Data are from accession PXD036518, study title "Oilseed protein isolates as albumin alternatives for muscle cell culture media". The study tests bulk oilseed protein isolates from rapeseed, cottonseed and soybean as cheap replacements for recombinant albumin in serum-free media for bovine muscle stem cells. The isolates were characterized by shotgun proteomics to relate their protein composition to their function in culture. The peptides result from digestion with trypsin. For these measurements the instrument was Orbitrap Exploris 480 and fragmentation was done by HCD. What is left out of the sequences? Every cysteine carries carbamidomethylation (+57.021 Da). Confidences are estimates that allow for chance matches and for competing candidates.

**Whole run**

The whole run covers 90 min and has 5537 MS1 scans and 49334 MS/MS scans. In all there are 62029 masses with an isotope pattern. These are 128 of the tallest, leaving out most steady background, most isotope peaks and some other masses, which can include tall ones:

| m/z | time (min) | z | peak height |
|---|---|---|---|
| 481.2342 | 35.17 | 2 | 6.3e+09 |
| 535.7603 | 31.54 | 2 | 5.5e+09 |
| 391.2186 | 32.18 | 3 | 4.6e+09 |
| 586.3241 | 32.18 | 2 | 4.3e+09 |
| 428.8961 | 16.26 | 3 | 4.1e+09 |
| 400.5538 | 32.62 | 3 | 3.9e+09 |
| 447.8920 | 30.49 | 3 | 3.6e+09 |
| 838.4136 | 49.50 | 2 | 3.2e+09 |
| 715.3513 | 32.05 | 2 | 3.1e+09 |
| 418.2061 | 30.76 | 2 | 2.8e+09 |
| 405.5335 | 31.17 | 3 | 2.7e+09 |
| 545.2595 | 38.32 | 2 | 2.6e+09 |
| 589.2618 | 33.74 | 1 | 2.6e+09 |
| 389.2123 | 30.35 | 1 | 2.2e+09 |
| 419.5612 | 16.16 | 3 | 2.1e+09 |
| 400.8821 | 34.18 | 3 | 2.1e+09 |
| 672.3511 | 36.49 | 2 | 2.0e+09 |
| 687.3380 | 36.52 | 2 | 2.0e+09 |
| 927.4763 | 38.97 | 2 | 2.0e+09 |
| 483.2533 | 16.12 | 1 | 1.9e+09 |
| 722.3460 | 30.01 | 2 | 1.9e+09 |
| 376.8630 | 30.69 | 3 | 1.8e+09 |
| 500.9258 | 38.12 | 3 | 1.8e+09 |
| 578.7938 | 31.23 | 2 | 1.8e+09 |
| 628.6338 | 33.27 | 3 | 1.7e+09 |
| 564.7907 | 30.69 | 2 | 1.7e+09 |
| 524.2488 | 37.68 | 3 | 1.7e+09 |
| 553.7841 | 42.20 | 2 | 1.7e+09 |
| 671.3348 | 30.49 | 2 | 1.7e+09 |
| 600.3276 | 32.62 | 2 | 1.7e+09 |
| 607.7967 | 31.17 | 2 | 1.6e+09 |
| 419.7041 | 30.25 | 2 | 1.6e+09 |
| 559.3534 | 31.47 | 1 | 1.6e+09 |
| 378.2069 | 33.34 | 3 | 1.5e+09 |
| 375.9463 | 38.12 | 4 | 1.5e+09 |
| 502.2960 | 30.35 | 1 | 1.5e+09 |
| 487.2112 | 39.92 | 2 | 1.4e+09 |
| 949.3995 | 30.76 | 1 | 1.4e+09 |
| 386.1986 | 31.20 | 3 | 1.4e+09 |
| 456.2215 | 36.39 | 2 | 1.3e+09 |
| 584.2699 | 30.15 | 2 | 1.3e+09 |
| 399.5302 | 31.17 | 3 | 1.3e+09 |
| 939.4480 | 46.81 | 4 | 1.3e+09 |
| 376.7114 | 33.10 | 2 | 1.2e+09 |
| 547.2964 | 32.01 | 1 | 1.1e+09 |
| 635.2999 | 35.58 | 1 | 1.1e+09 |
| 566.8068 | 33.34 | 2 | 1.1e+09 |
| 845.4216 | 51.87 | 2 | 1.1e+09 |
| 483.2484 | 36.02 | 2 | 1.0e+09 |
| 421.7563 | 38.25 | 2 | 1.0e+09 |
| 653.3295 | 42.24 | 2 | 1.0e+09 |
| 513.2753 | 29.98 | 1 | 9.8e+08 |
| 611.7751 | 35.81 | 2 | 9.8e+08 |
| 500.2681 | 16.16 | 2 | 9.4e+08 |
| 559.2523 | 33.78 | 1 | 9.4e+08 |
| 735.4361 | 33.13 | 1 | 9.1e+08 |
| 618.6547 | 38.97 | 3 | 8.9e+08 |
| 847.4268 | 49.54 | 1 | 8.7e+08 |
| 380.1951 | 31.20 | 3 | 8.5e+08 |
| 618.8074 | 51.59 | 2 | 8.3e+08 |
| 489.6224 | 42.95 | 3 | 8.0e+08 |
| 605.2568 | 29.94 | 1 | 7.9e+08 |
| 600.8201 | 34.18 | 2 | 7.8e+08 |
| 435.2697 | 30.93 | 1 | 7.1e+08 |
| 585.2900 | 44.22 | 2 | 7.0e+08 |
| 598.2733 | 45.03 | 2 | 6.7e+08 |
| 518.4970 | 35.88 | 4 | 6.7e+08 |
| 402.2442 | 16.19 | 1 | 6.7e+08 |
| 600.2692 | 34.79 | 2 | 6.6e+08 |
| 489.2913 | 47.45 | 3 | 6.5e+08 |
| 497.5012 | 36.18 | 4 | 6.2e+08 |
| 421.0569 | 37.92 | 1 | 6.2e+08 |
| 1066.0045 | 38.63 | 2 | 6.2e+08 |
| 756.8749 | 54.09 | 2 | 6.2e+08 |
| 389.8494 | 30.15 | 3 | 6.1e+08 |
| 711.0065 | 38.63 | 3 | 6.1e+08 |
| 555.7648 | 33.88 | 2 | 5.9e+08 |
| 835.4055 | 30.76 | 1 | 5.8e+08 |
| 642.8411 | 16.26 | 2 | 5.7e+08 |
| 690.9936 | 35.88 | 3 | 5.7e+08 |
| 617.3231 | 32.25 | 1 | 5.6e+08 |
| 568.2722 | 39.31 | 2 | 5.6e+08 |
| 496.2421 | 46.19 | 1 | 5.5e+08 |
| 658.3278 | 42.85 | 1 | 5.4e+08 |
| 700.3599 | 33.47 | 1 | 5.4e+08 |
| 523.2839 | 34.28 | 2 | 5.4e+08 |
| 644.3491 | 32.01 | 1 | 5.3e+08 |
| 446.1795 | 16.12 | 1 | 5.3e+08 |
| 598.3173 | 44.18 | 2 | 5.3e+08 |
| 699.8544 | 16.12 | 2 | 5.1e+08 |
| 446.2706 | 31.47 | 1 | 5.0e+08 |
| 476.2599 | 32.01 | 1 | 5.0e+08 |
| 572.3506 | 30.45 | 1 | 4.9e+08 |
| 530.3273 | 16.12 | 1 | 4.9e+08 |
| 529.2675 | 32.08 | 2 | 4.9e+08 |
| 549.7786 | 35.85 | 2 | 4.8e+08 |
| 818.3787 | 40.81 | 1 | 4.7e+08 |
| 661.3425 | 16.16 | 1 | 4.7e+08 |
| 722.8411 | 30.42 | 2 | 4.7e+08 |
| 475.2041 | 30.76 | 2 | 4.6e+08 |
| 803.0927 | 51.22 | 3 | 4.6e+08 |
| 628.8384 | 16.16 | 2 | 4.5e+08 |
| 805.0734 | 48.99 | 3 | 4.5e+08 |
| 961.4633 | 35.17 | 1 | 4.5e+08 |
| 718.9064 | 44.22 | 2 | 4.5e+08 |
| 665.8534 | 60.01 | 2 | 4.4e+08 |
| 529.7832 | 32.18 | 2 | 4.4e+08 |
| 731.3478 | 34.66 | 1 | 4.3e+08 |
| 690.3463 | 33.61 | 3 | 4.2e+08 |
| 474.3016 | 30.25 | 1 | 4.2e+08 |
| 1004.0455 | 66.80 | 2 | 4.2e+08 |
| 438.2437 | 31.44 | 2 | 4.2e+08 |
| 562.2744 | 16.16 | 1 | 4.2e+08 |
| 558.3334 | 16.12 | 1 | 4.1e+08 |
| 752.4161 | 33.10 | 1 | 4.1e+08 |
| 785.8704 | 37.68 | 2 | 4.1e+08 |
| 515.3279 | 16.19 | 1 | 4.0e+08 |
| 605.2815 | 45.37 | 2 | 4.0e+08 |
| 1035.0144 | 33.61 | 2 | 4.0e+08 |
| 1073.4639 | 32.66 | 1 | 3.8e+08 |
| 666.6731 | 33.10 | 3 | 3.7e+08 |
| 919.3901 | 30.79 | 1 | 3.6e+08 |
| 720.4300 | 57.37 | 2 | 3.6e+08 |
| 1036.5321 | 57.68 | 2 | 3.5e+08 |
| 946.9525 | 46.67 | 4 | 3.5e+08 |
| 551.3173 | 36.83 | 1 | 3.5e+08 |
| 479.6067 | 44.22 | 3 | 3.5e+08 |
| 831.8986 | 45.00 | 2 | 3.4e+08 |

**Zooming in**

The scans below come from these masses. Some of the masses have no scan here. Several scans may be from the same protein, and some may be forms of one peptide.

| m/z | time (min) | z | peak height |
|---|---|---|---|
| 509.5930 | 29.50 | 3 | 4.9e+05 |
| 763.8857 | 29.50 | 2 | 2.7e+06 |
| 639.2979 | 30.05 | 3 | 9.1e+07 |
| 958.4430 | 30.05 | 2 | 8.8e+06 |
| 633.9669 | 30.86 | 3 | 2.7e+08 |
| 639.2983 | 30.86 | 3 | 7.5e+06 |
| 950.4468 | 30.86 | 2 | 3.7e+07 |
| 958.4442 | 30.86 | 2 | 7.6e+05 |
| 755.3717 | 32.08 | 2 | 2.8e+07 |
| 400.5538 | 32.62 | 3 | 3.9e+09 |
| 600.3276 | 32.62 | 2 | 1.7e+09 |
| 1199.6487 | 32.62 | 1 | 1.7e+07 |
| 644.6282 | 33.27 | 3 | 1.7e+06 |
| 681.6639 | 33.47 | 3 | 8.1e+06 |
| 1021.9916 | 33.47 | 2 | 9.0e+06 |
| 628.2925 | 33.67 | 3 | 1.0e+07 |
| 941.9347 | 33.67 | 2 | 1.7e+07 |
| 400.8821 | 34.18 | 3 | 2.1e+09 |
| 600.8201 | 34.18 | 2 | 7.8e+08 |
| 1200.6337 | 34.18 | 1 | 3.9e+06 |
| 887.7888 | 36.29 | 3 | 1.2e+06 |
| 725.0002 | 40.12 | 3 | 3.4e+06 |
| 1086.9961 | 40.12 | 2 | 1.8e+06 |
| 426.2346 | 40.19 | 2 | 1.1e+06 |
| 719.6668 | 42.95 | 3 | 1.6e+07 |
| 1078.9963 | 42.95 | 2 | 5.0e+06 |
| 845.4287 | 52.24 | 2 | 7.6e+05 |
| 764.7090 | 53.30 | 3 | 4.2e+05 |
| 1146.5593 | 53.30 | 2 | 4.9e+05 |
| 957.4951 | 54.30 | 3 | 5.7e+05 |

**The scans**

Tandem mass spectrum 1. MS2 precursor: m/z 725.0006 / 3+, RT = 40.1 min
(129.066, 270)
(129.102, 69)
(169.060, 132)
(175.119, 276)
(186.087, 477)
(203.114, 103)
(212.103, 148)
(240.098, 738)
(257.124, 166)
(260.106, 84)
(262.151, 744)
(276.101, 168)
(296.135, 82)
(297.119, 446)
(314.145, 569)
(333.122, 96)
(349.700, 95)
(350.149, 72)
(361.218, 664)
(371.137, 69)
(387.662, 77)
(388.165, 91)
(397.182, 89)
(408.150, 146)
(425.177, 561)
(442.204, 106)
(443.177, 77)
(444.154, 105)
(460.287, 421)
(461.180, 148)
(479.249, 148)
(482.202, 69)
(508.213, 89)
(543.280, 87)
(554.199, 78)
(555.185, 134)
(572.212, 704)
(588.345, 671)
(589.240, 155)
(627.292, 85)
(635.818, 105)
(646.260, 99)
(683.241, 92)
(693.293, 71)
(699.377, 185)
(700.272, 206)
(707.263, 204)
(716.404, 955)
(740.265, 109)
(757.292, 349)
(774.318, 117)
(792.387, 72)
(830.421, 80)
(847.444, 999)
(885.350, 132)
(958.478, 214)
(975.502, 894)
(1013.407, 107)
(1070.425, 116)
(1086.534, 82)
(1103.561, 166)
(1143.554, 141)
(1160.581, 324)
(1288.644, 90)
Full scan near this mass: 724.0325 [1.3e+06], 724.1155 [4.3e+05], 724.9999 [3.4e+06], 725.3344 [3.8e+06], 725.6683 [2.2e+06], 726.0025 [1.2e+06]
Assigned peaks: 175.119: y1 | 262.151: y2 | 361.218: y3 | 460.287: y4 | 588.345: y5 | 716.404: y6 | 847.444: y7 | 975.502: y8 | 1103.561: y9 | 1160.581: y10 | 1288.644: y11 | 240.098: b2 | 297.119: b3 | 425.177: b4 | 572.212: b5 | 700.272: b6 | 757.292: b7 | 885.350: b8 | 1013.407: b9 | 1070.425: b10 | 699.377: y6-NH3 | 349.700: y6-H2O++ | 830.421: y7-NH3 | 958.478: y8-NH3 | 479.249: y8-H2O++ | 1086.534: y9-NH3 | 543.280: y9-H2O++ | 1143.554: y10-NH3 | 635.818: y11-H2O++ | 792.387: y14-H2O++ | 408.150: b4-NH3 | 508.213: b5-CH4SO | 554.199: b5-H2O | 555.185: b5-NH3 | 683.241: b6-NH3 | 693.293: b7-CH4SO | 740.265: b7-NH3 | 212.103: a2 | 397.182: a4 | 186.087: internal QG | 257.124: internal QQ | 260.106: internal QM | 276.101: internal QM(ox) | 314.145: internal QGQ | 333.122: internal GQM(ox) | 388.165: internal QQM | 442.204: internal QGQQ | 461.180: internal QGQM(ox)
Sequences that fit:
* (pyro)-QQGQM(ox)QGQQGQQMQQVVSR | 0.99
Source protein: a variant or close relative of Napin (NAP1, P17333)

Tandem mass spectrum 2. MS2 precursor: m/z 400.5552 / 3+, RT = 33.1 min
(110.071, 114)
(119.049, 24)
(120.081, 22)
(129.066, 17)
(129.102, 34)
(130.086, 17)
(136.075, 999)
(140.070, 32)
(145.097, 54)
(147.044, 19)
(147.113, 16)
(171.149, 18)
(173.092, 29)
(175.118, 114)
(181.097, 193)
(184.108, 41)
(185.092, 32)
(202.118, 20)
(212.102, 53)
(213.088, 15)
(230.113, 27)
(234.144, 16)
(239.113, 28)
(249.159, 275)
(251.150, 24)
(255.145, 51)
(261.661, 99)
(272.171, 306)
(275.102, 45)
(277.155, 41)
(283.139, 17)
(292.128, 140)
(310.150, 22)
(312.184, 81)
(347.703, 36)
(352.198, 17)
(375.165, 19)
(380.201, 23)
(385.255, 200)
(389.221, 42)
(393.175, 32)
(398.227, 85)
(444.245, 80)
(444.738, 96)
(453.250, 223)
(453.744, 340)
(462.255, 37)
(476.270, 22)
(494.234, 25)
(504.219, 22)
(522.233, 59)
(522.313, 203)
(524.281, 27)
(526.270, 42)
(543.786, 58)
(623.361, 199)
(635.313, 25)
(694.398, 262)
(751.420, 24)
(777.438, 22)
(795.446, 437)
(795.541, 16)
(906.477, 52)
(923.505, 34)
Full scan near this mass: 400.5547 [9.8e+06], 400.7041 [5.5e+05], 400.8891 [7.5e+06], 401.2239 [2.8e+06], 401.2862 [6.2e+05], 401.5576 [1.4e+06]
Assigned peaks: 175.118: y1 | 272.171: y2 | 385.255: y3 | 522.313: y4 | 261.661: y4++ | 623.361: y5 | 312.184: y5++ | 694.398: y6 | 347.703: y6++ | 795.446: y7 | 398.227: y7++ | 923.505: y8 | 462.255: y8++ | 543.786: y9++ | 277.155: b2 | 255.145: y2-NH3 | 777.438: y7-H2O | 389.221: y7-H2O++ | 906.477: y8-NH3 | 453.250: y8-H2O++ | 453.744: y8-NH3++ | 249.159: a2 | 145.097: internal TA-CO | 173.092: internal TA | 202.118: internal QT-CO | 212.102: internal QT-H2O | 230.113: internal QT | 239.113: internal TH | 251.150: internal HL | 292.128: internal YQ | 310.150: internal ATH | 352.198: internal THL | 375.165: internal YQT-H2O | 393.175: internal YQT | 110.071: immonium H | 136.075: immonium Y
Sequences that fit:
* IYQTATHLPR | 0.99
Source protein: a variant or close relative of Napin (NAP1, P17333)

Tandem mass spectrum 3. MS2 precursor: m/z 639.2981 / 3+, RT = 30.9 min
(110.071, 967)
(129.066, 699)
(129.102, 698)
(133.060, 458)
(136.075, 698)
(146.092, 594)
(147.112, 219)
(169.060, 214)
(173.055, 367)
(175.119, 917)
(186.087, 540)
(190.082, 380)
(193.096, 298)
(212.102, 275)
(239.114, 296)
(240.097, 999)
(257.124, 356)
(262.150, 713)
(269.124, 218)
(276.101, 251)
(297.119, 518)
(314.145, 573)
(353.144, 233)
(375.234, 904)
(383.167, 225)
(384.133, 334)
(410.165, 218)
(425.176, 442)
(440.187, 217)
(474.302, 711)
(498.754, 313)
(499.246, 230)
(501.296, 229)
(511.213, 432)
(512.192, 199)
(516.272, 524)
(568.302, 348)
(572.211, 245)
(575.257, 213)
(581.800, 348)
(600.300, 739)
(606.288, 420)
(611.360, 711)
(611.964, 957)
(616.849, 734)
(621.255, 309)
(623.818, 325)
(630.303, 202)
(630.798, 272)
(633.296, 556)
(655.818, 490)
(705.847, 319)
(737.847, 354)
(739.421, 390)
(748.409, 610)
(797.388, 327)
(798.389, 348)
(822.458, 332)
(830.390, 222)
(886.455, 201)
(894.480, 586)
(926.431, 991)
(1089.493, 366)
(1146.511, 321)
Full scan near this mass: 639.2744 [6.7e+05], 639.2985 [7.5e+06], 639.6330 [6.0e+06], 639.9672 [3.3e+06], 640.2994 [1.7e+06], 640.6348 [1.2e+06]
Assigned peaks: 175.119: y1 | 262.150: y2 | 375.234: y3 | 474.302: y4 | 611.360: y5 | 739.421: y6 | 886.455: y7 | 600.300: y10++ | 737.847: y12++ | 830.390: y14++ | 257.124: b2 | 314.145: b3 | 822.458: y7-CH4SO | 498.754: y8-H2O++ | 499.246: y8-NH3++ | 568.302: y10-CH4SO++ | 655.818: y11-NH3++ | 705.847: y12-CH4SO++ | 798.389: y14-CH4SO++ | 239.114: b2-H2O | 240.097: b2-NH3 | 297.119: b3-NH3 | 425.176: b4-NH3 | 572.211: b5-NH3 | 633.296: p-H2O+++ | 186.087: internal QG | 276.101: internal QM(ox) | 110.071: immonium H
Sequences that fit:
* QQGQM(ox)QGQQM(ox)QHVISR | 0.99
Source protein: a variant or close relative of Napin (NAP1, P17333)

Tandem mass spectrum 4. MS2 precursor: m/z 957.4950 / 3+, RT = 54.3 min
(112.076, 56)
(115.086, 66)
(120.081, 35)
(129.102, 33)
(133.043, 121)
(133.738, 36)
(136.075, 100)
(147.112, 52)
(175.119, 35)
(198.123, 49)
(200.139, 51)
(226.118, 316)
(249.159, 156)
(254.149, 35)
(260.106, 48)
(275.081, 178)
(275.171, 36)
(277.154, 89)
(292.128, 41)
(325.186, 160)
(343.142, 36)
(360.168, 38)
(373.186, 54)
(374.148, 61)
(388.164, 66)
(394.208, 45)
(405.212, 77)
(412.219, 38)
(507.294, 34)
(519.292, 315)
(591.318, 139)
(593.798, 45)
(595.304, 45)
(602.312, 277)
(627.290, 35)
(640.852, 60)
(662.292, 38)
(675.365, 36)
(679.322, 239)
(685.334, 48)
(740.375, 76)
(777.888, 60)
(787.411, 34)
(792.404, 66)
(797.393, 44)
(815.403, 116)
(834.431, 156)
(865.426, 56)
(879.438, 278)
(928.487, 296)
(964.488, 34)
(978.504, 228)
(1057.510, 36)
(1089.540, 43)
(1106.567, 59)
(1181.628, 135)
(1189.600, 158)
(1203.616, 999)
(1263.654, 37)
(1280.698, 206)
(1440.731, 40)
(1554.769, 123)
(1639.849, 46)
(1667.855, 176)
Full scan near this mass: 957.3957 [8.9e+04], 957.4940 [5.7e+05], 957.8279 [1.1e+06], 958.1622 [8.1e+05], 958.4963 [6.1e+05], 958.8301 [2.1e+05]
Assigned peaks: 147.112: y1 | 275.171: y2 | 519.292: y4 | 679.322: y5 | 792.404: y6 | 879.438: y7 | 978.504: y8 | 1106.567: y9 | 1203.616: y10 | 602.312: y10++ | 277.154: b2 | 405.212: b3 | 815.403: b7 | 928.487: b8 | 1181.628: b10 | 591.318: b10++ | 1280.698: b11 | 640.852: b11++ | 1440.731: b12 | 1554.769: b13 | 777.888: b13++ | 1667.855: b14 | 834.431: b14++ | 129.102: y1-H2O | 662.292: y5-NH3 | 1089.540: y9-NH3 | 593.798: y10-NH3++ | 797.393: b7-H2O | 249.159: a2 | 787.411: a7 | 198.123: internal PQ-CO | 226.118: internal PQ | 260.106: internal VC | 275.081: internal CN | 292.128: internal YQ | 325.186: internal NIP | 373.186: internal PFQ | 374.148: internal VCN | 388.164: internal CNI | 412.219: internal PQVS | 685.334: internal PQVSIC | 120.081: immonium F | 133.043: immonium C(cam) | 136.075: immonium Y
Sequences that fit:
* IYQTATHLPRVCNIPQVSICPFQK | 0.99
Source protein: a variant or close relative of Napin (NAP1, P17333)

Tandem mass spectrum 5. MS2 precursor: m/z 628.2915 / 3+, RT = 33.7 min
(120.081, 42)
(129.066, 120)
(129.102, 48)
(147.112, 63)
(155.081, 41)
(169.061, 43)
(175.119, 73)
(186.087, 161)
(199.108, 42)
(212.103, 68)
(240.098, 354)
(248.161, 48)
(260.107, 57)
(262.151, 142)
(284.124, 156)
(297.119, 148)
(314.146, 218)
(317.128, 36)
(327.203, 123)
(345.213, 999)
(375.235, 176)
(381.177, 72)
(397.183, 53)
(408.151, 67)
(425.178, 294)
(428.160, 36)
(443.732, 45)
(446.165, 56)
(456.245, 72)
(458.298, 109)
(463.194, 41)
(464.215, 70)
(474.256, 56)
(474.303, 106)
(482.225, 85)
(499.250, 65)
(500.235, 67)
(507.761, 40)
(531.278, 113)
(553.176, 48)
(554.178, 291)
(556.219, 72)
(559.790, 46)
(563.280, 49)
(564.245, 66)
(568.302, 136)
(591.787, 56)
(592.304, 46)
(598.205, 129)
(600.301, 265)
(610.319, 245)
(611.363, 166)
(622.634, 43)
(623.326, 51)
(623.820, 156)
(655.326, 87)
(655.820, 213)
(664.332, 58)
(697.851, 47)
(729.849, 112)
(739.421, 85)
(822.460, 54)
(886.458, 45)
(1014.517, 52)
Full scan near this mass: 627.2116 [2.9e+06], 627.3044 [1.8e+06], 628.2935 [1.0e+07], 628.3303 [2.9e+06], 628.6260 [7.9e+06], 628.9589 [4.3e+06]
Relative to scan 3, this peptide measures about 33.02 Da lighter. Recurring here: that scan's y1, y2, y3, y4, y5, y6, y7 and y10++.
Assigned peaks: 175.119: y1 | 262.151: y2 | 375.235: y3 | 474.303: y4 | 611.363: y5 | 739.421: y6 | 886.458: y7 | 443.732: y7++ | 1014.517: y8 | 507.761: y8++ | 600.301: y10++ | 664.332: y11++ | 729.849: y12++ | 240.098: b2 | 297.119: b3 | 425.178: b4 | 556.219: b5 | 822.460: y7-CH4SO | 499.250: y8-NH3++ | 563.280: y9-NH3++ | 568.302: y10-CH4SO++ | 591.787: y10-NH3++ | 655.326: y11-H2O++ | 655.820: y11-NH3++ | 697.851: y12-CH4SO++ | 408.151: b4-NH3 | 212.103: a2 | 397.183: a4 | 314.146: internal QGQ | 317.128: internal GQM
Sequences that fit:
* (pyro)-QQGQMQGQQM(ox)QHVISR | 0.99
Source protein: a variant or close relative of Napin (NAP1, P17333)

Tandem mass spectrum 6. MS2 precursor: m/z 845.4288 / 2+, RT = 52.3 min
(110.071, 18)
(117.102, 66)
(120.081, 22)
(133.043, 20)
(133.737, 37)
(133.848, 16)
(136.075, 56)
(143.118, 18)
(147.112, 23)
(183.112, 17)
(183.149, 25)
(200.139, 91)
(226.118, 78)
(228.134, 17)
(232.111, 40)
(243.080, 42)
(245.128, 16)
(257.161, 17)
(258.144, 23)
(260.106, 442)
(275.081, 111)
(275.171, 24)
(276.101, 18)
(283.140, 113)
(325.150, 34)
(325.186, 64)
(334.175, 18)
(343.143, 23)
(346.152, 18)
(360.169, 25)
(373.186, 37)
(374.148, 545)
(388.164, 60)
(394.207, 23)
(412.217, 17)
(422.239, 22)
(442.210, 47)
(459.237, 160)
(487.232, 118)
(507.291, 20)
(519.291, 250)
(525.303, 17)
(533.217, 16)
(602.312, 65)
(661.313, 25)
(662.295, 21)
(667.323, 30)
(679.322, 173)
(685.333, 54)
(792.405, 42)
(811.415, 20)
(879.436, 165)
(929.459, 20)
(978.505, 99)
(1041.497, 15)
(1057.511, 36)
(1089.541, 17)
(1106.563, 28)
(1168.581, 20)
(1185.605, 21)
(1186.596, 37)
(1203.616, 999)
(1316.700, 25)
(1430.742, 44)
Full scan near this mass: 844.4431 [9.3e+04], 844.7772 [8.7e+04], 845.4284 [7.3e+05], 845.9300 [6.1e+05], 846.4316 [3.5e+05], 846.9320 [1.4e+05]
Relative to scan 4, the neutral mass is about 1180.62 Da lighter. The peaks in common include that scan's y4, y5, y6, y7, y8, y9, y10 and y10++. Shifted by that mass: that scan's b12 to 260.106 (b2 here), b13 to 374.148 (b3 here), b14 to 487.232 (b4 here).
Assigned peaks: 147.112: y1 | 275.171: y2 | 422.239: y3 | 519.291: y4 | 679.322: y5 | 792.405: y6 | 879.436: y7 | 978.505: y8 | 1106.563: y9 | 1203.616: y10 | 602.312: y10++ | 1316.700: y11 | 1430.742: y12 | 260.106: b2 | 374.148: b3 | 487.232: b4 | 811.415: b7 | 257.161: y2-H2O | 258.144: y2-NH3 | 662.295: y5-NH3 | 1089.541: y9-NH3 | 1185.605: y10-H2O | 1186.596: y10-NH3 | 232.111: a2 | 346.152: a3 | 459.237: a4 | 200.139: internal NI-CO | 226.118: internal PQ | 228.134: internal NI | 245.128: internal PF | 275.081: internal CN | 325.186: internal NIP | 373.186: internal PFQ | 388.164: internal CNI | 412.217: internal PQVS | 525.303: internal PQVSI | 533.217: internal CPFQ | 685.333: internal PQVSIC | 120.081: immonium F | 133.043: immonium C(cam)
Sequences that fit:
* VCNIPQVSICPFQK | 0.99
Source protein: a variant or close relative of Napin (NAP1, P17333)

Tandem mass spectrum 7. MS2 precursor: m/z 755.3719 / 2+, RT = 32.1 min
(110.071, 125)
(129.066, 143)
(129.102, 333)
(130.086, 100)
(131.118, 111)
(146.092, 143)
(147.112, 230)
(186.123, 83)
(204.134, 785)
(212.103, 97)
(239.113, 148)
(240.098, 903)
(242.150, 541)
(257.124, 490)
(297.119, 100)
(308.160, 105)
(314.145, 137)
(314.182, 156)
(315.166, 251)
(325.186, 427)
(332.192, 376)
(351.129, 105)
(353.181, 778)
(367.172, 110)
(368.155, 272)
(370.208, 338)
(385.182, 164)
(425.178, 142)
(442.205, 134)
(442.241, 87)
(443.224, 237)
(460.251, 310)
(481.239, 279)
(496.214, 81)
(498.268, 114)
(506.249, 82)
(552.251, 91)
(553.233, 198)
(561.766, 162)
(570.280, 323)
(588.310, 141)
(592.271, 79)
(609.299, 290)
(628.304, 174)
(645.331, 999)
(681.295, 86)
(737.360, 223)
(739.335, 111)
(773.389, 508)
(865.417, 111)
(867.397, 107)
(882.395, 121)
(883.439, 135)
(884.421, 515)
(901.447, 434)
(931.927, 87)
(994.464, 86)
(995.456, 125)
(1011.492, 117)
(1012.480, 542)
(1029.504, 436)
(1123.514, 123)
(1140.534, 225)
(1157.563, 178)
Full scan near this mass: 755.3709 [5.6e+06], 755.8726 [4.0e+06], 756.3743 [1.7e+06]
Assigned peaks: 147.112: y1 | 204.134: y2 | 332.192: y3 | 460.251: y4 | 588.310: y5 | 645.331: y6 | 773.389: y7 | 901.447: y8 | 1029.504: y9 | 1157.563: y10 | 240.098: b2 | 353.181: b3 | 481.239: b4 | 609.299: b5 | 737.360: b6 | 865.417: b7 | 129.102: y1-H2O | 130.086: y1-NH3 | 186.123: y2-H2O | 314.182: y3-H2O | 315.166: y3-NH3 | 442.241: y4-H2O | 443.224: y4-NH3 | 628.304: y6-NH3 | 884.421: y8-NH3 | 1012.480: y9-NH3 | 1140.534: y10-NH3 | 592.271: b5-NH3 | 212.103: a2 | 325.186: a3 | 242.150: internal QI | 257.124: internal QQ | 314.145: internal QQG | 370.208: internal QIQ | 385.182: internal QQQ | 442.205: internal QQQG | 498.268: internal QIQQ
Sequences that fit:
* (pyro)-QQIQQQQGQQQGK | 0.99
Source protein: a variant or close relative of Napin (NAP1, P17333)

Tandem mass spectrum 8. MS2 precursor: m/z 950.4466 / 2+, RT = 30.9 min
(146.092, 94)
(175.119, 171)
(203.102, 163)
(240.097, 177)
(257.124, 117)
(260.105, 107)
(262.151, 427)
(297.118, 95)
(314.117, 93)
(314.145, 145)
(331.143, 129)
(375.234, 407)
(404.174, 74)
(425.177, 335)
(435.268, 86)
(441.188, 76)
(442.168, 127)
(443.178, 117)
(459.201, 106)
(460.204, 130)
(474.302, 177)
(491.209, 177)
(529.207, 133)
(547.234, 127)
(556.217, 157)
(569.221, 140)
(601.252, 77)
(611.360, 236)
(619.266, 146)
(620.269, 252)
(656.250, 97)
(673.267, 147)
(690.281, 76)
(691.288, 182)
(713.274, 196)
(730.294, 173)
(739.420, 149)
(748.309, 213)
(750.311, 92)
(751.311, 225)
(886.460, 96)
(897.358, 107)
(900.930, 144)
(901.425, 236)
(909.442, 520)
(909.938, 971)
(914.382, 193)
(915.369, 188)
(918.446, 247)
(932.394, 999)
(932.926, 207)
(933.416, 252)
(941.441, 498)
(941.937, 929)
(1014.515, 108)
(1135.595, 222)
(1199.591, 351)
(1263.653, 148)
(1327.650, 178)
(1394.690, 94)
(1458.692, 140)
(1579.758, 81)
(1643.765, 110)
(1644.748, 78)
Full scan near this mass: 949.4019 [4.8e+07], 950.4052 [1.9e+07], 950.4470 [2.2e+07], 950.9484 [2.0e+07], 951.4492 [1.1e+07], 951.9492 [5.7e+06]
Relative to scan 3, this peptide measures about 15.99 Da lighter. Recurring here: scan 3's b3, y1, y2, y3, y4, y5, y6 and y7.
Assigned peaks: 175.119: y1 | 262.151: y2 | 375.234: y3 | 474.302: y4 | 611.360: y5 | 739.420: y6 | 886.460: y7 | 1014.515: y8 | 1199.591: y10 | 1327.650: y11 | 1458.692: y12 | 1643.765: y14 | 257.124: b2 | 314.145: b3 | 1135.595: y10-CH4SO | 1263.653: y11-CH4SO | 1394.690: y12-CH4SO | 240.097: b2-NH3 | 297.118: b3-NH3 | 425.177: b4-NH3 | 556.217: b5-NH3 | 918.446: p-CH4SO++ | 941.441: p-H2O++ | 941.937: p-NH3++
Sequences that fit:
* QQGQMQGQQM(ox)QHVISR | 0.99
Source protein: a variant or close relative of Napin (NAP1, P17333)

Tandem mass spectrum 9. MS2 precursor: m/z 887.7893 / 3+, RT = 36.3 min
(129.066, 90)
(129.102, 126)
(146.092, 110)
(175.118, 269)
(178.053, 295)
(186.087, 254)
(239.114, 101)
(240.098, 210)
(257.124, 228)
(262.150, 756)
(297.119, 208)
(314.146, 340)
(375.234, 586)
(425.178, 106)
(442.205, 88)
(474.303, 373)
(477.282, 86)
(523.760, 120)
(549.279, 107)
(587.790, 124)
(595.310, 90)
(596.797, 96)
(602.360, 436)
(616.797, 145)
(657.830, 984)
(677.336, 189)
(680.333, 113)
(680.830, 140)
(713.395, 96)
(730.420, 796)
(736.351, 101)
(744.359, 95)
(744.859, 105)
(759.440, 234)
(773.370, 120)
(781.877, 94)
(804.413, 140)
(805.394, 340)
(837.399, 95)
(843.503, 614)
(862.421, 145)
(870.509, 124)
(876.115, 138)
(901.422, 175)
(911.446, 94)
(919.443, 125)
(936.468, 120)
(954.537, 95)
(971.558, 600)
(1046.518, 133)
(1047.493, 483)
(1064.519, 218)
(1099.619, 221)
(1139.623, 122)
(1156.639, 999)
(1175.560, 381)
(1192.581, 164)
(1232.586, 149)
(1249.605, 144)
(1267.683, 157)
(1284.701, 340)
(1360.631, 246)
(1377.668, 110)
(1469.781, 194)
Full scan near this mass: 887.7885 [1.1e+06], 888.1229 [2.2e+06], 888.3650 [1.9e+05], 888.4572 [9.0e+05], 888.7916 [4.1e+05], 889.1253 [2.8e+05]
Assigned peaks: 175.118: y1 | 262.150: y2 | 375.234: y3 | 474.303: y4 | 602.360: y5 | 730.420: y6 | 843.503: y7 | 971.558: y8 | 1099.619: y9 | 1156.639: y10 | 1284.701: y11 | 1469.781: y13 | 240.098: b2 | 936.468: b8 | 1064.519: b9 | 1192.581: b10 | 596.797: b10++ | 1249.605: b11 | 1377.668: b12 | 781.877: b14++ | 713.395: y6-NH3 | 954.537: y8-NH3 | 477.282: y8-H2O++ | 1139.623: y10-NH3 | 1267.683: y11-NH3 | 919.443: b8-NH3 | 1046.518: b9-H2O | 1047.493: b9-NH3 | 523.760: b9-H2O++ | 1175.560: b10-NH3 | 587.790: b10-H2O++ | 1232.586: b11-NH3 | 616.797: b11-NH3++ | 1360.631: b12-NH3 | 680.333: b12-H2O++ | 744.359: b13-H2O++ | 744.859: b13-NH3++ | 773.370: b14-NH3++ | 837.399: b15-NH3++ | 901.422: b16-NH3++ | 186.087: internal QG | 257.124: internal QQ | 314.146: internal QQG | 442.205: internal QQGQ | 680.830: b12-H2O++ isotope
Sequences that fit:
* (pyro)-QQVRQQGQQQGQQGQQLQQVISR | 0.99
Source protein: a variant or close relative of Napin (NAP1, P17333)

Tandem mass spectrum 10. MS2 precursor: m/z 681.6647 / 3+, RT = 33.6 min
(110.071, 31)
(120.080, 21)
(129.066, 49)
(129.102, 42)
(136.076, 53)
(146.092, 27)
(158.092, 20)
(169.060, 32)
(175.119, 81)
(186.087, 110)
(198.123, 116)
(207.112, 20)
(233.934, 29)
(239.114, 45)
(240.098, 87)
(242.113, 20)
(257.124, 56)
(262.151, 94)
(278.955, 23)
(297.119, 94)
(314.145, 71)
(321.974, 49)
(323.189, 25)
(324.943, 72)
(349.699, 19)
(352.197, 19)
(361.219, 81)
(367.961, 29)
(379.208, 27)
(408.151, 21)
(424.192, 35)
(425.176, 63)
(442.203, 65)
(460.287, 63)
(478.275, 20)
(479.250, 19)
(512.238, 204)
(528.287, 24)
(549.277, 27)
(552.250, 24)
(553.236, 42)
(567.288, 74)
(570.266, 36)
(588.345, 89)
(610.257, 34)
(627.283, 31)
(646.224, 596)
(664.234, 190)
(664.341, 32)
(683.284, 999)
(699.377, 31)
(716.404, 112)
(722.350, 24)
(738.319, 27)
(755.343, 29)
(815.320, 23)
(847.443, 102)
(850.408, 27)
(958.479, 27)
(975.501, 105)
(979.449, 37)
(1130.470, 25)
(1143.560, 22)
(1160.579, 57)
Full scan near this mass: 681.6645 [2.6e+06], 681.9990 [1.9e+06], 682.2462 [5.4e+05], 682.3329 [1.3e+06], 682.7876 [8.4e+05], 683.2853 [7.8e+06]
Assigned peaks: 175.119: y1 | 262.151: y2 | 361.219: y3 | 460.287: y4 | 588.345: y5 | 716.404: y6 | 847.443: y7 | 975.501: y8 | 1160.579: y10 | 257.124: b2 | 314.145: b3 | 442.203: b4 | 570.266: b5 | 627.283: b6 | 755.343: b7 | 158.092: y1-NH3 | 699.377: y6-NH3 | 349.699: y6-H2O++ | 958.479: y8-NH3 | 479.250: y8-H2O++ | 1143.560: y10-NH3 | 239.114: b2-H2O | 240.098: b2-NH3 | 297.119: b3-NH3 | 424.192: b4-H2O | 425.176: b4-NH3 | 552.250: b5-H2O | 553.236: b5-NH3 | 610.257: b6-NH3 | 738.319: b7-NH3
Sequences that fit:
* QQGQQGQQGQQMQQVVSR | 0.99
Source protein: a variant or close relative of Napin (NAP1, P17333)

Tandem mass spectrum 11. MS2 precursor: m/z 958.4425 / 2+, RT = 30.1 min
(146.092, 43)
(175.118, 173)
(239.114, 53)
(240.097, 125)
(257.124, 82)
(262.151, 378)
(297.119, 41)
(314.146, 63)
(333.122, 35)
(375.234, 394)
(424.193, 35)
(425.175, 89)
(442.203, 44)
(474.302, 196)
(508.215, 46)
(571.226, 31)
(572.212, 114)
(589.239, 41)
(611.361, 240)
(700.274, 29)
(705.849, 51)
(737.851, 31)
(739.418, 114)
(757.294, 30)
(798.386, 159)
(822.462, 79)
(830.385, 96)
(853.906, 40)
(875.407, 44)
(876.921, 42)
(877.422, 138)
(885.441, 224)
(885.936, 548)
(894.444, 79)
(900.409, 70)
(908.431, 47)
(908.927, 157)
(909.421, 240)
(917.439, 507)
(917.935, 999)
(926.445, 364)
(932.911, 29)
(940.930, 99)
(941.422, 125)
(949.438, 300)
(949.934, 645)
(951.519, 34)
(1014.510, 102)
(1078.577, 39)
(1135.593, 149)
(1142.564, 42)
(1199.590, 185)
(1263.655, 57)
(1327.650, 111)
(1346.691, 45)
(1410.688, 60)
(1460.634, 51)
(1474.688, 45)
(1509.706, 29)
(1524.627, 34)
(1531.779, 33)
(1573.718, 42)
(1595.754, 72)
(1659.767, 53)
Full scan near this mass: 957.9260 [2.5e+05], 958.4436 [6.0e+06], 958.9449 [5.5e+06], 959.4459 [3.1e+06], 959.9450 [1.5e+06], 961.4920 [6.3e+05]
The same neutral mass as scan 3, at another charge. The peaks in common include scan 3's y1, y2, y3, y4, y5, y6, y12++ and y14++.
Assigned peaks: 175.118: y1 | 262.151: y2 | 375.234: y3 | 474.302: y4 | 611.361: y5 | 739.418: y6 | 1014.510: y8 | 1142.564: y9 | 1199.590: y10 | 1327.650: y11 | 1474.688: y12 | 737.851: y12++ | 1659.767: y14 | 830.385: y14++ | 257.124: b2 | 314.146: b3 | 442.203: b4 | 589.239: b5 | 1078.577: y9-CH4SO | 1135.593: y10-CH4SO | 1263.655: y11-CH4SO | 1410.688: y12-CH4SO | 705.849: y12-CH4SO++ | 798.386: y14-CH4SO++ | 239.114: b2-H2O | 240.097: b2-NH3 | 297.119: b3-NH3 | 424.193: b4-H2O | 425.175: b4-NH3 | 571.226: b5-H2O | 572.212: b5-NH3 | 700.274: b6-NH3 | 757.294: b7-NH3 | 1524.627: b13-NH3 | 926.445: p-CH4SO++ | 949.438: p-H2O++ | 949.934: p-NH3++ | 333.122: internal GQM(ox)
Sequences that fit:
* QQGQM(ox)QGQQM(ox)QHVISR | 0.99
Source protein: a variant or close relative of Napin (NAP1, P17333)

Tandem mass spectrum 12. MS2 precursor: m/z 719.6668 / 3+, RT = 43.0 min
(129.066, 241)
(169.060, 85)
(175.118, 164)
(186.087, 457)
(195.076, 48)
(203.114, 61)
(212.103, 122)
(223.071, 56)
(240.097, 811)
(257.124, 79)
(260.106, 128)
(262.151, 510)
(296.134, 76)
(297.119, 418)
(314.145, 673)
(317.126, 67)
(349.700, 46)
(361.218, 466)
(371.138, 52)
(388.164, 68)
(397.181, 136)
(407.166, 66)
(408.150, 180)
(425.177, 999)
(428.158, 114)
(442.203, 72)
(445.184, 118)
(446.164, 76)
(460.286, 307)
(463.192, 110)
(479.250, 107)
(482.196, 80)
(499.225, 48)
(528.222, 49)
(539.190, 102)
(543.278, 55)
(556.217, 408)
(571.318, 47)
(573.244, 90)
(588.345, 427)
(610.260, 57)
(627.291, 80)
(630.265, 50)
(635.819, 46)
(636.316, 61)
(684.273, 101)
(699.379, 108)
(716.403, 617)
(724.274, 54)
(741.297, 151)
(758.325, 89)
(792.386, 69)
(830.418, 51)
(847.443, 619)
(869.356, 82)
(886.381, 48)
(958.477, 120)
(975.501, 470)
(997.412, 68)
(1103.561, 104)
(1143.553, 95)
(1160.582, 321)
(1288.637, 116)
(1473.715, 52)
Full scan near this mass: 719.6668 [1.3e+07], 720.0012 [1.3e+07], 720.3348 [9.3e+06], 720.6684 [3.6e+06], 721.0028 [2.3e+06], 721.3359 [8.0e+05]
Compared with scan 1, this peptide measures about 16.00 Da lighter. Shared peaks include scan 1's y4, y5, y6, y7, y8, y9, y10 and y11. Shifted by that mass: scan 1's b5 to 556.217, b6 to 684.273, b7 to 741.297, b8 to 869.356, b9 to 997.412.
Assigned peaks: 175.118: y1 | 262.151: y2 | 361.218: y3 | 460.286: y4 | 588.345: y5 | 716.403: y6 | 847.443: y7 | 975.501: y8 | 1103.561: y9 | 1160.582: y10 | 1288.637: y11 | 1473.715: y13 | 240.097: b2 | 297.119: b3 | 425.177: b4 | 556.217: b5 | 684.273: b6 | 741.297: b7 | 869.356: b8 | 997.412: b9 | 571.318: y5-NH3 | 699.379: y6-NH3 | 349.700: y6-H2O++ | 830.418: y7-NH3 | 958.477: y8-NH3 | 479.250: y8-H2O++ | 543.278: y9-H2O++ | 1143.553: y10-NH3 | 635.819: y11-H2O++ | 636.316: y11-NH3++ | 792.386: y14-H2O++ | 223.071: b2-NH3 | 407.166: b4-H2O | 408.150: b4-NH3 | 539.190: b5-NH3 | 724.274: b7-NH3 | 212.103: a2 | 397.181: a4 | 528.222: a5 | 186.087: internal QG | 257.124: internal QQ | 260.106: internal QM | 314.145: internal QGQ | 317.126: internal GQM | 388.164: internal QMQ | 442.203: internal QGQQ | 445.184: internal QGQM
Sequences that fit:
* (pyro)-QQGQMQGQQGQQMQQVVSR | 0.99
Source protein: a variant or close relative of Napin (NAP1, P17333)

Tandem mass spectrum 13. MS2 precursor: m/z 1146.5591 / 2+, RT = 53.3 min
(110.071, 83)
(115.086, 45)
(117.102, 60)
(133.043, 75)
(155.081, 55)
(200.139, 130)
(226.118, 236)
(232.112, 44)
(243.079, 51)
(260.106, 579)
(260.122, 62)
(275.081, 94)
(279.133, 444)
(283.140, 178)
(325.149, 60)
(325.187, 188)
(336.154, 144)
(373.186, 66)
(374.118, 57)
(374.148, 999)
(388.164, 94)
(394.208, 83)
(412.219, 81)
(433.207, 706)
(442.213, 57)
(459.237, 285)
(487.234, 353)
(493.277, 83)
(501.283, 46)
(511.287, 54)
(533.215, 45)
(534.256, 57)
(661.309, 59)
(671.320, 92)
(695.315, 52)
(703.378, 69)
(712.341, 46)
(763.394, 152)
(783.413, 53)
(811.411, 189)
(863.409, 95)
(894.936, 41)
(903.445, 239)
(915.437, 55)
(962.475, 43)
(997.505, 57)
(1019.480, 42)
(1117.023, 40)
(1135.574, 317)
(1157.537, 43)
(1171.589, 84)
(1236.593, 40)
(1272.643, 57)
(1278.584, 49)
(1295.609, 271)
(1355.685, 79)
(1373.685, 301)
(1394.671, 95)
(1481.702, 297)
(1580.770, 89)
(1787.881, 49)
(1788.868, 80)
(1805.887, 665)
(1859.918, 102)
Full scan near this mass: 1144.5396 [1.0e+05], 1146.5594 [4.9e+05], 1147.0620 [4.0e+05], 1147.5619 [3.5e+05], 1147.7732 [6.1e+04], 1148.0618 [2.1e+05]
Assigned peaks: 279.133: y2 | 336.154: y3 | 433.207: y4 | 534.256: y5 | 763.394: y7 | 1135.574: y10 | 1295.609: y11 | 1394.671: y12 | 1481.702: y13 | 1580.770: y14 | 1805.887: y16 | 903.445: y16++ | 260.106: b2 | 374.148: b3 | 487.234: b4 | 712.341: b6 | 811.411: b7 | 997.505: b9 | 1157.537: b10 | 1859.918: b16 | 1278.584: y11-NH3 | 1787.881: y16-H2O | 1788.868: y16-NH3 | 894.936: y16-NH3++ | 695.315: b6-NH3 | 1236.593: b11-H2O | 232.112: a2 | 459.237: a4 | 783.413: a7 | 155.081: internal PG | 226.118: internal PQ | 275.081: internal CN | 325.187: internal NIP | 373.186: internal PFQ | 388.164: internal CNI | 412.219: internal PQVS | 501.283: internal PFQK | 511.287: internal PQVSV | 533.215: internal CPFQ | 671.320: internal PQVSVC | 703.378: internal PFQKTT | 133.043: immonium C(cam)
Sequences that fit:
* VCNIPQVSVCPFQKTTPGPY | 0.99
Source protein: a variant or close relative of Napin (NAP1, P17333)

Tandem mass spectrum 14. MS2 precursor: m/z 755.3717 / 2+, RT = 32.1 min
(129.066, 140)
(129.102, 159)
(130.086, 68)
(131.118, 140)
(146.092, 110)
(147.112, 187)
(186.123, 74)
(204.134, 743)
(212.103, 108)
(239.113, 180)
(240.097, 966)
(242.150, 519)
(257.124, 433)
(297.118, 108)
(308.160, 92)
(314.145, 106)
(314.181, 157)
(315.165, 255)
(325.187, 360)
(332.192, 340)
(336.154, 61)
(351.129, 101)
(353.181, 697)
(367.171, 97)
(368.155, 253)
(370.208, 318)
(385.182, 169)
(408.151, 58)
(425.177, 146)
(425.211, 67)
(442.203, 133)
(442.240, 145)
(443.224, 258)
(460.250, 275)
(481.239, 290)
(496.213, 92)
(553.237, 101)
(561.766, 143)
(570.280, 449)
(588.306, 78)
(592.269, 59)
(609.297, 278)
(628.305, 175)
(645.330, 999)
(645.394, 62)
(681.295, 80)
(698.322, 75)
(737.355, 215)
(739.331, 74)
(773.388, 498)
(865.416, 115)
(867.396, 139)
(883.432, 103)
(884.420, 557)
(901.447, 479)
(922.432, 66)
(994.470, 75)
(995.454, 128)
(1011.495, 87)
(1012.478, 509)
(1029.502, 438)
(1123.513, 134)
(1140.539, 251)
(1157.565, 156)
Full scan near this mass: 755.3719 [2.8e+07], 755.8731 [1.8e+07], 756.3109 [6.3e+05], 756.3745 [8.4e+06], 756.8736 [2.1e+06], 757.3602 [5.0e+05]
The same precursor as scan 7 and at about the same time. Shared peaks include that scan's y3, y4, y5, y6, y7, y8, y9 and y10.
Assigned peaks: 147.112: y1 | 204.134: y2 | 332.192: y3 | 460.250: y4 | 588.306: y5 | 645.330: y6 | 773.388: y7 | 901.447: y8 | 1029.502: y9 | 1157.565: y10 | 240.097: b2 | 353.181: b3 | 481.239: b4 | 609.297: b5 | 737.355: b6 | 865.416: b7 | 922.432: b8 | 129.102: y1-H2O | 130.086: y1-NH3 | 186.123: y2-H2O | 314.181: y3-H2O | 315.165: y3-NH3 | 442.240: y4-H2O | 443.224: y4-NH3 | 628.305: y6-NH3 | 884.420: y8-NH3 | 1012.478: y9-NH3 | 1140.539: y10-NH3 | 336.154: b3-NH3 | 592.269: b5-NH3 | 212.103: a2 | 325.187: a3 | 242.150: internal QI | 257.124: internal QQ | 314.145: internal QQG | 370.208: internal QIQ | 385.182: internal QQQ | 442.203: internal QQQG
Sequences that fit:
* (pyro)-QQIQQQQGQQQGK | 0.99
Source protein: a variant or close relative of Napin (NAP1, P17333)

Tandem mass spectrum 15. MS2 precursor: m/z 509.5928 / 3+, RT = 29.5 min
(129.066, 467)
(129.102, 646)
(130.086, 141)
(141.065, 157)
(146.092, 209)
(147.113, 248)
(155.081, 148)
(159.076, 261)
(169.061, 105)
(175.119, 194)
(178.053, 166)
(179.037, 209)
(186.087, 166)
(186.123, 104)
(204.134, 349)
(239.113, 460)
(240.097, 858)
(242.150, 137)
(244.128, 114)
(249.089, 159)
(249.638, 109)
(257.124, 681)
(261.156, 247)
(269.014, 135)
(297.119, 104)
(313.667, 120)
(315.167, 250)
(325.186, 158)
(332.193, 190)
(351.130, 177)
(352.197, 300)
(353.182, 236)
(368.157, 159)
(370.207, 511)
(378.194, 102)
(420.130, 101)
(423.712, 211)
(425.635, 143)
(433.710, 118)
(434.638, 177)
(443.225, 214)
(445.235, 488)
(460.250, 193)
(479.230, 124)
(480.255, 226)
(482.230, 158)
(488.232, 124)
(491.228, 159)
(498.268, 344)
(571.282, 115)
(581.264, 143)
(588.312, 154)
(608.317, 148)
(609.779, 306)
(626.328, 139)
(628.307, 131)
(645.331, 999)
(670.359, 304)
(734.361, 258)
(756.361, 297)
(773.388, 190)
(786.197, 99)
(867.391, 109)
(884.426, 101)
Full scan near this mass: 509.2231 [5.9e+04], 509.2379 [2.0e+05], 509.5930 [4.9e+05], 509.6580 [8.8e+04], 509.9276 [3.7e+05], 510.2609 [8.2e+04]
Relative to scan 7, the neutral mass is about 17.03 Da heavier. The peaks in common include scan 7's y1, y2, y3, y4, y5, y6 and y7. Shifted by that mass: that scan's b2 to 257.124, b3 to 370.207, b4 to 498.268, b5 to 626.328.
Assigned peaks: 147.113: y1 | 204.134: y2 | 332.193: y3 | 460.250: y4 | 588.312: y5 | 645.331: y6 | 773.388: y7 | 257.124: b2 | 370.207: b3 | 498.268: b4 | 626.328: b5 | 129.102: y1-H2O | 130.086: y1-NH3 | 186.123: y2-H2O | 315.167: y3-NH3 | 443.225: y4-NH3 | 571.282: y5-NH3 | 628.307: y6-NH3 | 756.361: y7-NH3 | 884.426: y8-NH3 | 239.113: b2-H2O | 240.097: b2-NH3 | 352.197: b3-H2O | 353.182: b3-NH3 | 480.255: b4-H2O | 608.317: b5-H2O | 186.087: internal QG | 242.150: internal QI
Sequences that fit:
* QQIQQQQGQQQGK | 0.99
Source protein: a variant or close relative of Napin (NAP1, P17333)

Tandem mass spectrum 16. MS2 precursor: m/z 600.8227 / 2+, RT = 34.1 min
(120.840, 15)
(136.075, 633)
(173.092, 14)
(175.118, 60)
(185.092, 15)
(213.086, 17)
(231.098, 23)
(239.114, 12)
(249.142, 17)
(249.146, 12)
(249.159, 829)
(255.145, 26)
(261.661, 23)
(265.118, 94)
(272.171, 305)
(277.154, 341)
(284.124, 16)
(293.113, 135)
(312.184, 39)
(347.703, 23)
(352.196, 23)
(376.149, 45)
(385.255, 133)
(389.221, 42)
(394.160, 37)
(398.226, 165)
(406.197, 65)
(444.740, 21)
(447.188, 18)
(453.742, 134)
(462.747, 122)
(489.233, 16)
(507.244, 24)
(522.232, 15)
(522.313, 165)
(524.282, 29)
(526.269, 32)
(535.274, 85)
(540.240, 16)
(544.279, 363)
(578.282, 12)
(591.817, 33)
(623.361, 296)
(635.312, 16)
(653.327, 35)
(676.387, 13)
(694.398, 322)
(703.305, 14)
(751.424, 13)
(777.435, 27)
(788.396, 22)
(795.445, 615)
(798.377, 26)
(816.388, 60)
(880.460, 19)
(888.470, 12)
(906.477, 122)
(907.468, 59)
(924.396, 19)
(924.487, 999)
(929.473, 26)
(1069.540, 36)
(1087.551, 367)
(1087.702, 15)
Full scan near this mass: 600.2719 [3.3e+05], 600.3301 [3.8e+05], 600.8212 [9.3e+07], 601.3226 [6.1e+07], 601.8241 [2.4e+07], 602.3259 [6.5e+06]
Assigned peaks: 175.118: y1 | 272.171: y2 | 385.255: y3 | 522.313: y4 | 623.361: y5 | 312.184: y5++ | 694.398: y6 | 347.703: y6++ | 795.445: y7 | 398.226: y7++ | 924.487: y8 | 462.747: y8++ | 1087.551: y9 | 544.279: y9++ | 277.154: b2 | 406.197: b3 | 507.244: b4 | 578.282: b5 | 816.388: b7 | 929.473: b8 | 255.145: y2-NH3 | 676.387: y6-H2O | 777.435: y7-H2O | 389.221: y7-H2O++ | 906.477: y8-H2O | 907.468: y8-NH3 | 453.742: y8-H2O++ | 1069.540: y9-H2O | 535.274: y9-H2O++ | 489.233: b4-H2O | 798.377: b7-H2O | 249.159: a2 | 788.396: a7 | 591.817: p-H2O++ | 173.092: internal TA | 213.086: internal ET-H2O | 231.098: internal ET | 239.114: internal TH | 265.118: internal YE-CO | 293.113: internal YE | 352.196: internal THL | 376.149: internal YET-H2O | 394.160: internal YET | 136.075: immonium Y
Sequences that fit:
* IYETATHLPR | 0.99
Source protein: a variant or close relative of Napin (NAP1, P17333)

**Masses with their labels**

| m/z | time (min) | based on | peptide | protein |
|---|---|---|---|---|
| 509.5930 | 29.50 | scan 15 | QQIQQQQGQQQGK | a variant or close relative of NAP1 |
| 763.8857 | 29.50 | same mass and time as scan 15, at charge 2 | QQIQQQQGQQQGK | a variant or close relative of NAP1 |
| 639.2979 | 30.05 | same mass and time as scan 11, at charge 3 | QQGQM(ox)QGQQM(ox)QHVISR | a variant or close relative of NAP1 |
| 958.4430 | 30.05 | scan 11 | QQGQM(ox)QGQQM(ox)QHVISR | a variant or close relative of NAP1 |
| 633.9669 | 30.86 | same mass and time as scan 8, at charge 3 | QQGQMQGQQM(ox)QHVISR | a variant or close relative of NAP1 |
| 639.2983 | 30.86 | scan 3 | QQGQM(ox)QGQQM(ox)QHVISR | a variant or close relative of NAP1 |
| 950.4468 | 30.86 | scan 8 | QQGQMQGQQM(ox)QHVISR | a variant or close relative of NAP1 |
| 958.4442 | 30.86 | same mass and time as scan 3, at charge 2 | QQGQM(ox)QGQQM(ox)QHVISR | a variant or close relative of NAP1 |
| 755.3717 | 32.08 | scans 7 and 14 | (pyro)-QQIQQQQGQQQGK | a variant or close relative of NAP1 |
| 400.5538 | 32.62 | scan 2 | IYQTATHLPR | a variant or close relative of NAP1 |
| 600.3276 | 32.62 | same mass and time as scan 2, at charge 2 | IYQTATHLPR | a variant or close relative of NAP1 |
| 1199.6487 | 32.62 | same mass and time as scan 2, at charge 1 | IYQTATHLPR | a variant or close relative of NAP1 |
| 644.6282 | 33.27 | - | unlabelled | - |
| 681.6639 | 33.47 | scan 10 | QQGQQGQQGQQMQQVVSR | a variant or close relative of NAP1 |
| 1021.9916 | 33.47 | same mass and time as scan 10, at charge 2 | QQGQQGQQGQQMQQVVSR | a variant or close relative of NAP1 |
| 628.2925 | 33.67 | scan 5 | (pyro)-QQGQMQGQQM(ox)QHVISR | a variant or close relative of NAP1 |
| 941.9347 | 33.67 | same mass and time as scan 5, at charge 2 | (pyro)-QQGQMQGQQM(ox)QHVISR | a variant or close relative of NAP1 |
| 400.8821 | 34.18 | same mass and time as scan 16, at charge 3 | IYETATHLPR | a variant or close relative of NAP1 |
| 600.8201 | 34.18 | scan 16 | IYETATHLPR | a variant or close relative of NAP1 |
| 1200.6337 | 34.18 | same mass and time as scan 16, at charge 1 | IYETATHLPR | a variant or close relative of NAP1 |
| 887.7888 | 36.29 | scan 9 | (pyro)-QQVRQQGQQQGQQGQQLQQVISR | a variant or close relative of NAP1 |
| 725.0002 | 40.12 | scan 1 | (pyro)-QQGQM(ox)QGQQGQQMQQVVSR | a variant or close relative of NAP1 |
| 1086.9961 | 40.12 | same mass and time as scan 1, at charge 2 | (pyro)-QQGQM(ox)QGQQGQQMQQVVSR | a variant or close relative of NAP1 |
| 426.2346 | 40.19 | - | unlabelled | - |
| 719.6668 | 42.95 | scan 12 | (pyro)-QQGQMQGQQGQQMQQVVSR | a variant or close relative of NAP1 |
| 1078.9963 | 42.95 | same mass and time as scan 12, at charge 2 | (pyro)-QQGQMQGQQGQQMQQVVSR | a variant or close relative of NAP1 |
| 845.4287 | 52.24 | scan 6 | VCNIPQVSICPFQK | a variant or close relative of NAP1 |
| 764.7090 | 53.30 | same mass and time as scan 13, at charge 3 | VCNIPQVSVCPFQKTTPGPY | a variant or close relative of NAP1 |
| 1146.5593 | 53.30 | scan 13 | VCNIPQVSVCPFQKTTPGPY | a variant or close relative of NAP1 |
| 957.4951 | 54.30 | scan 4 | IYQTATHLPRVCNIPQVSICPFQK | a variant or close relative of NAP1 |

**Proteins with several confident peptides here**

- Scans 1, 2, 3, 4, 5, 6, 7, 8, 9, 10, 11, 12, 13, 14, 15 and 16: 10 peptides of Napin (NAP1, P17333) or of its close relatives.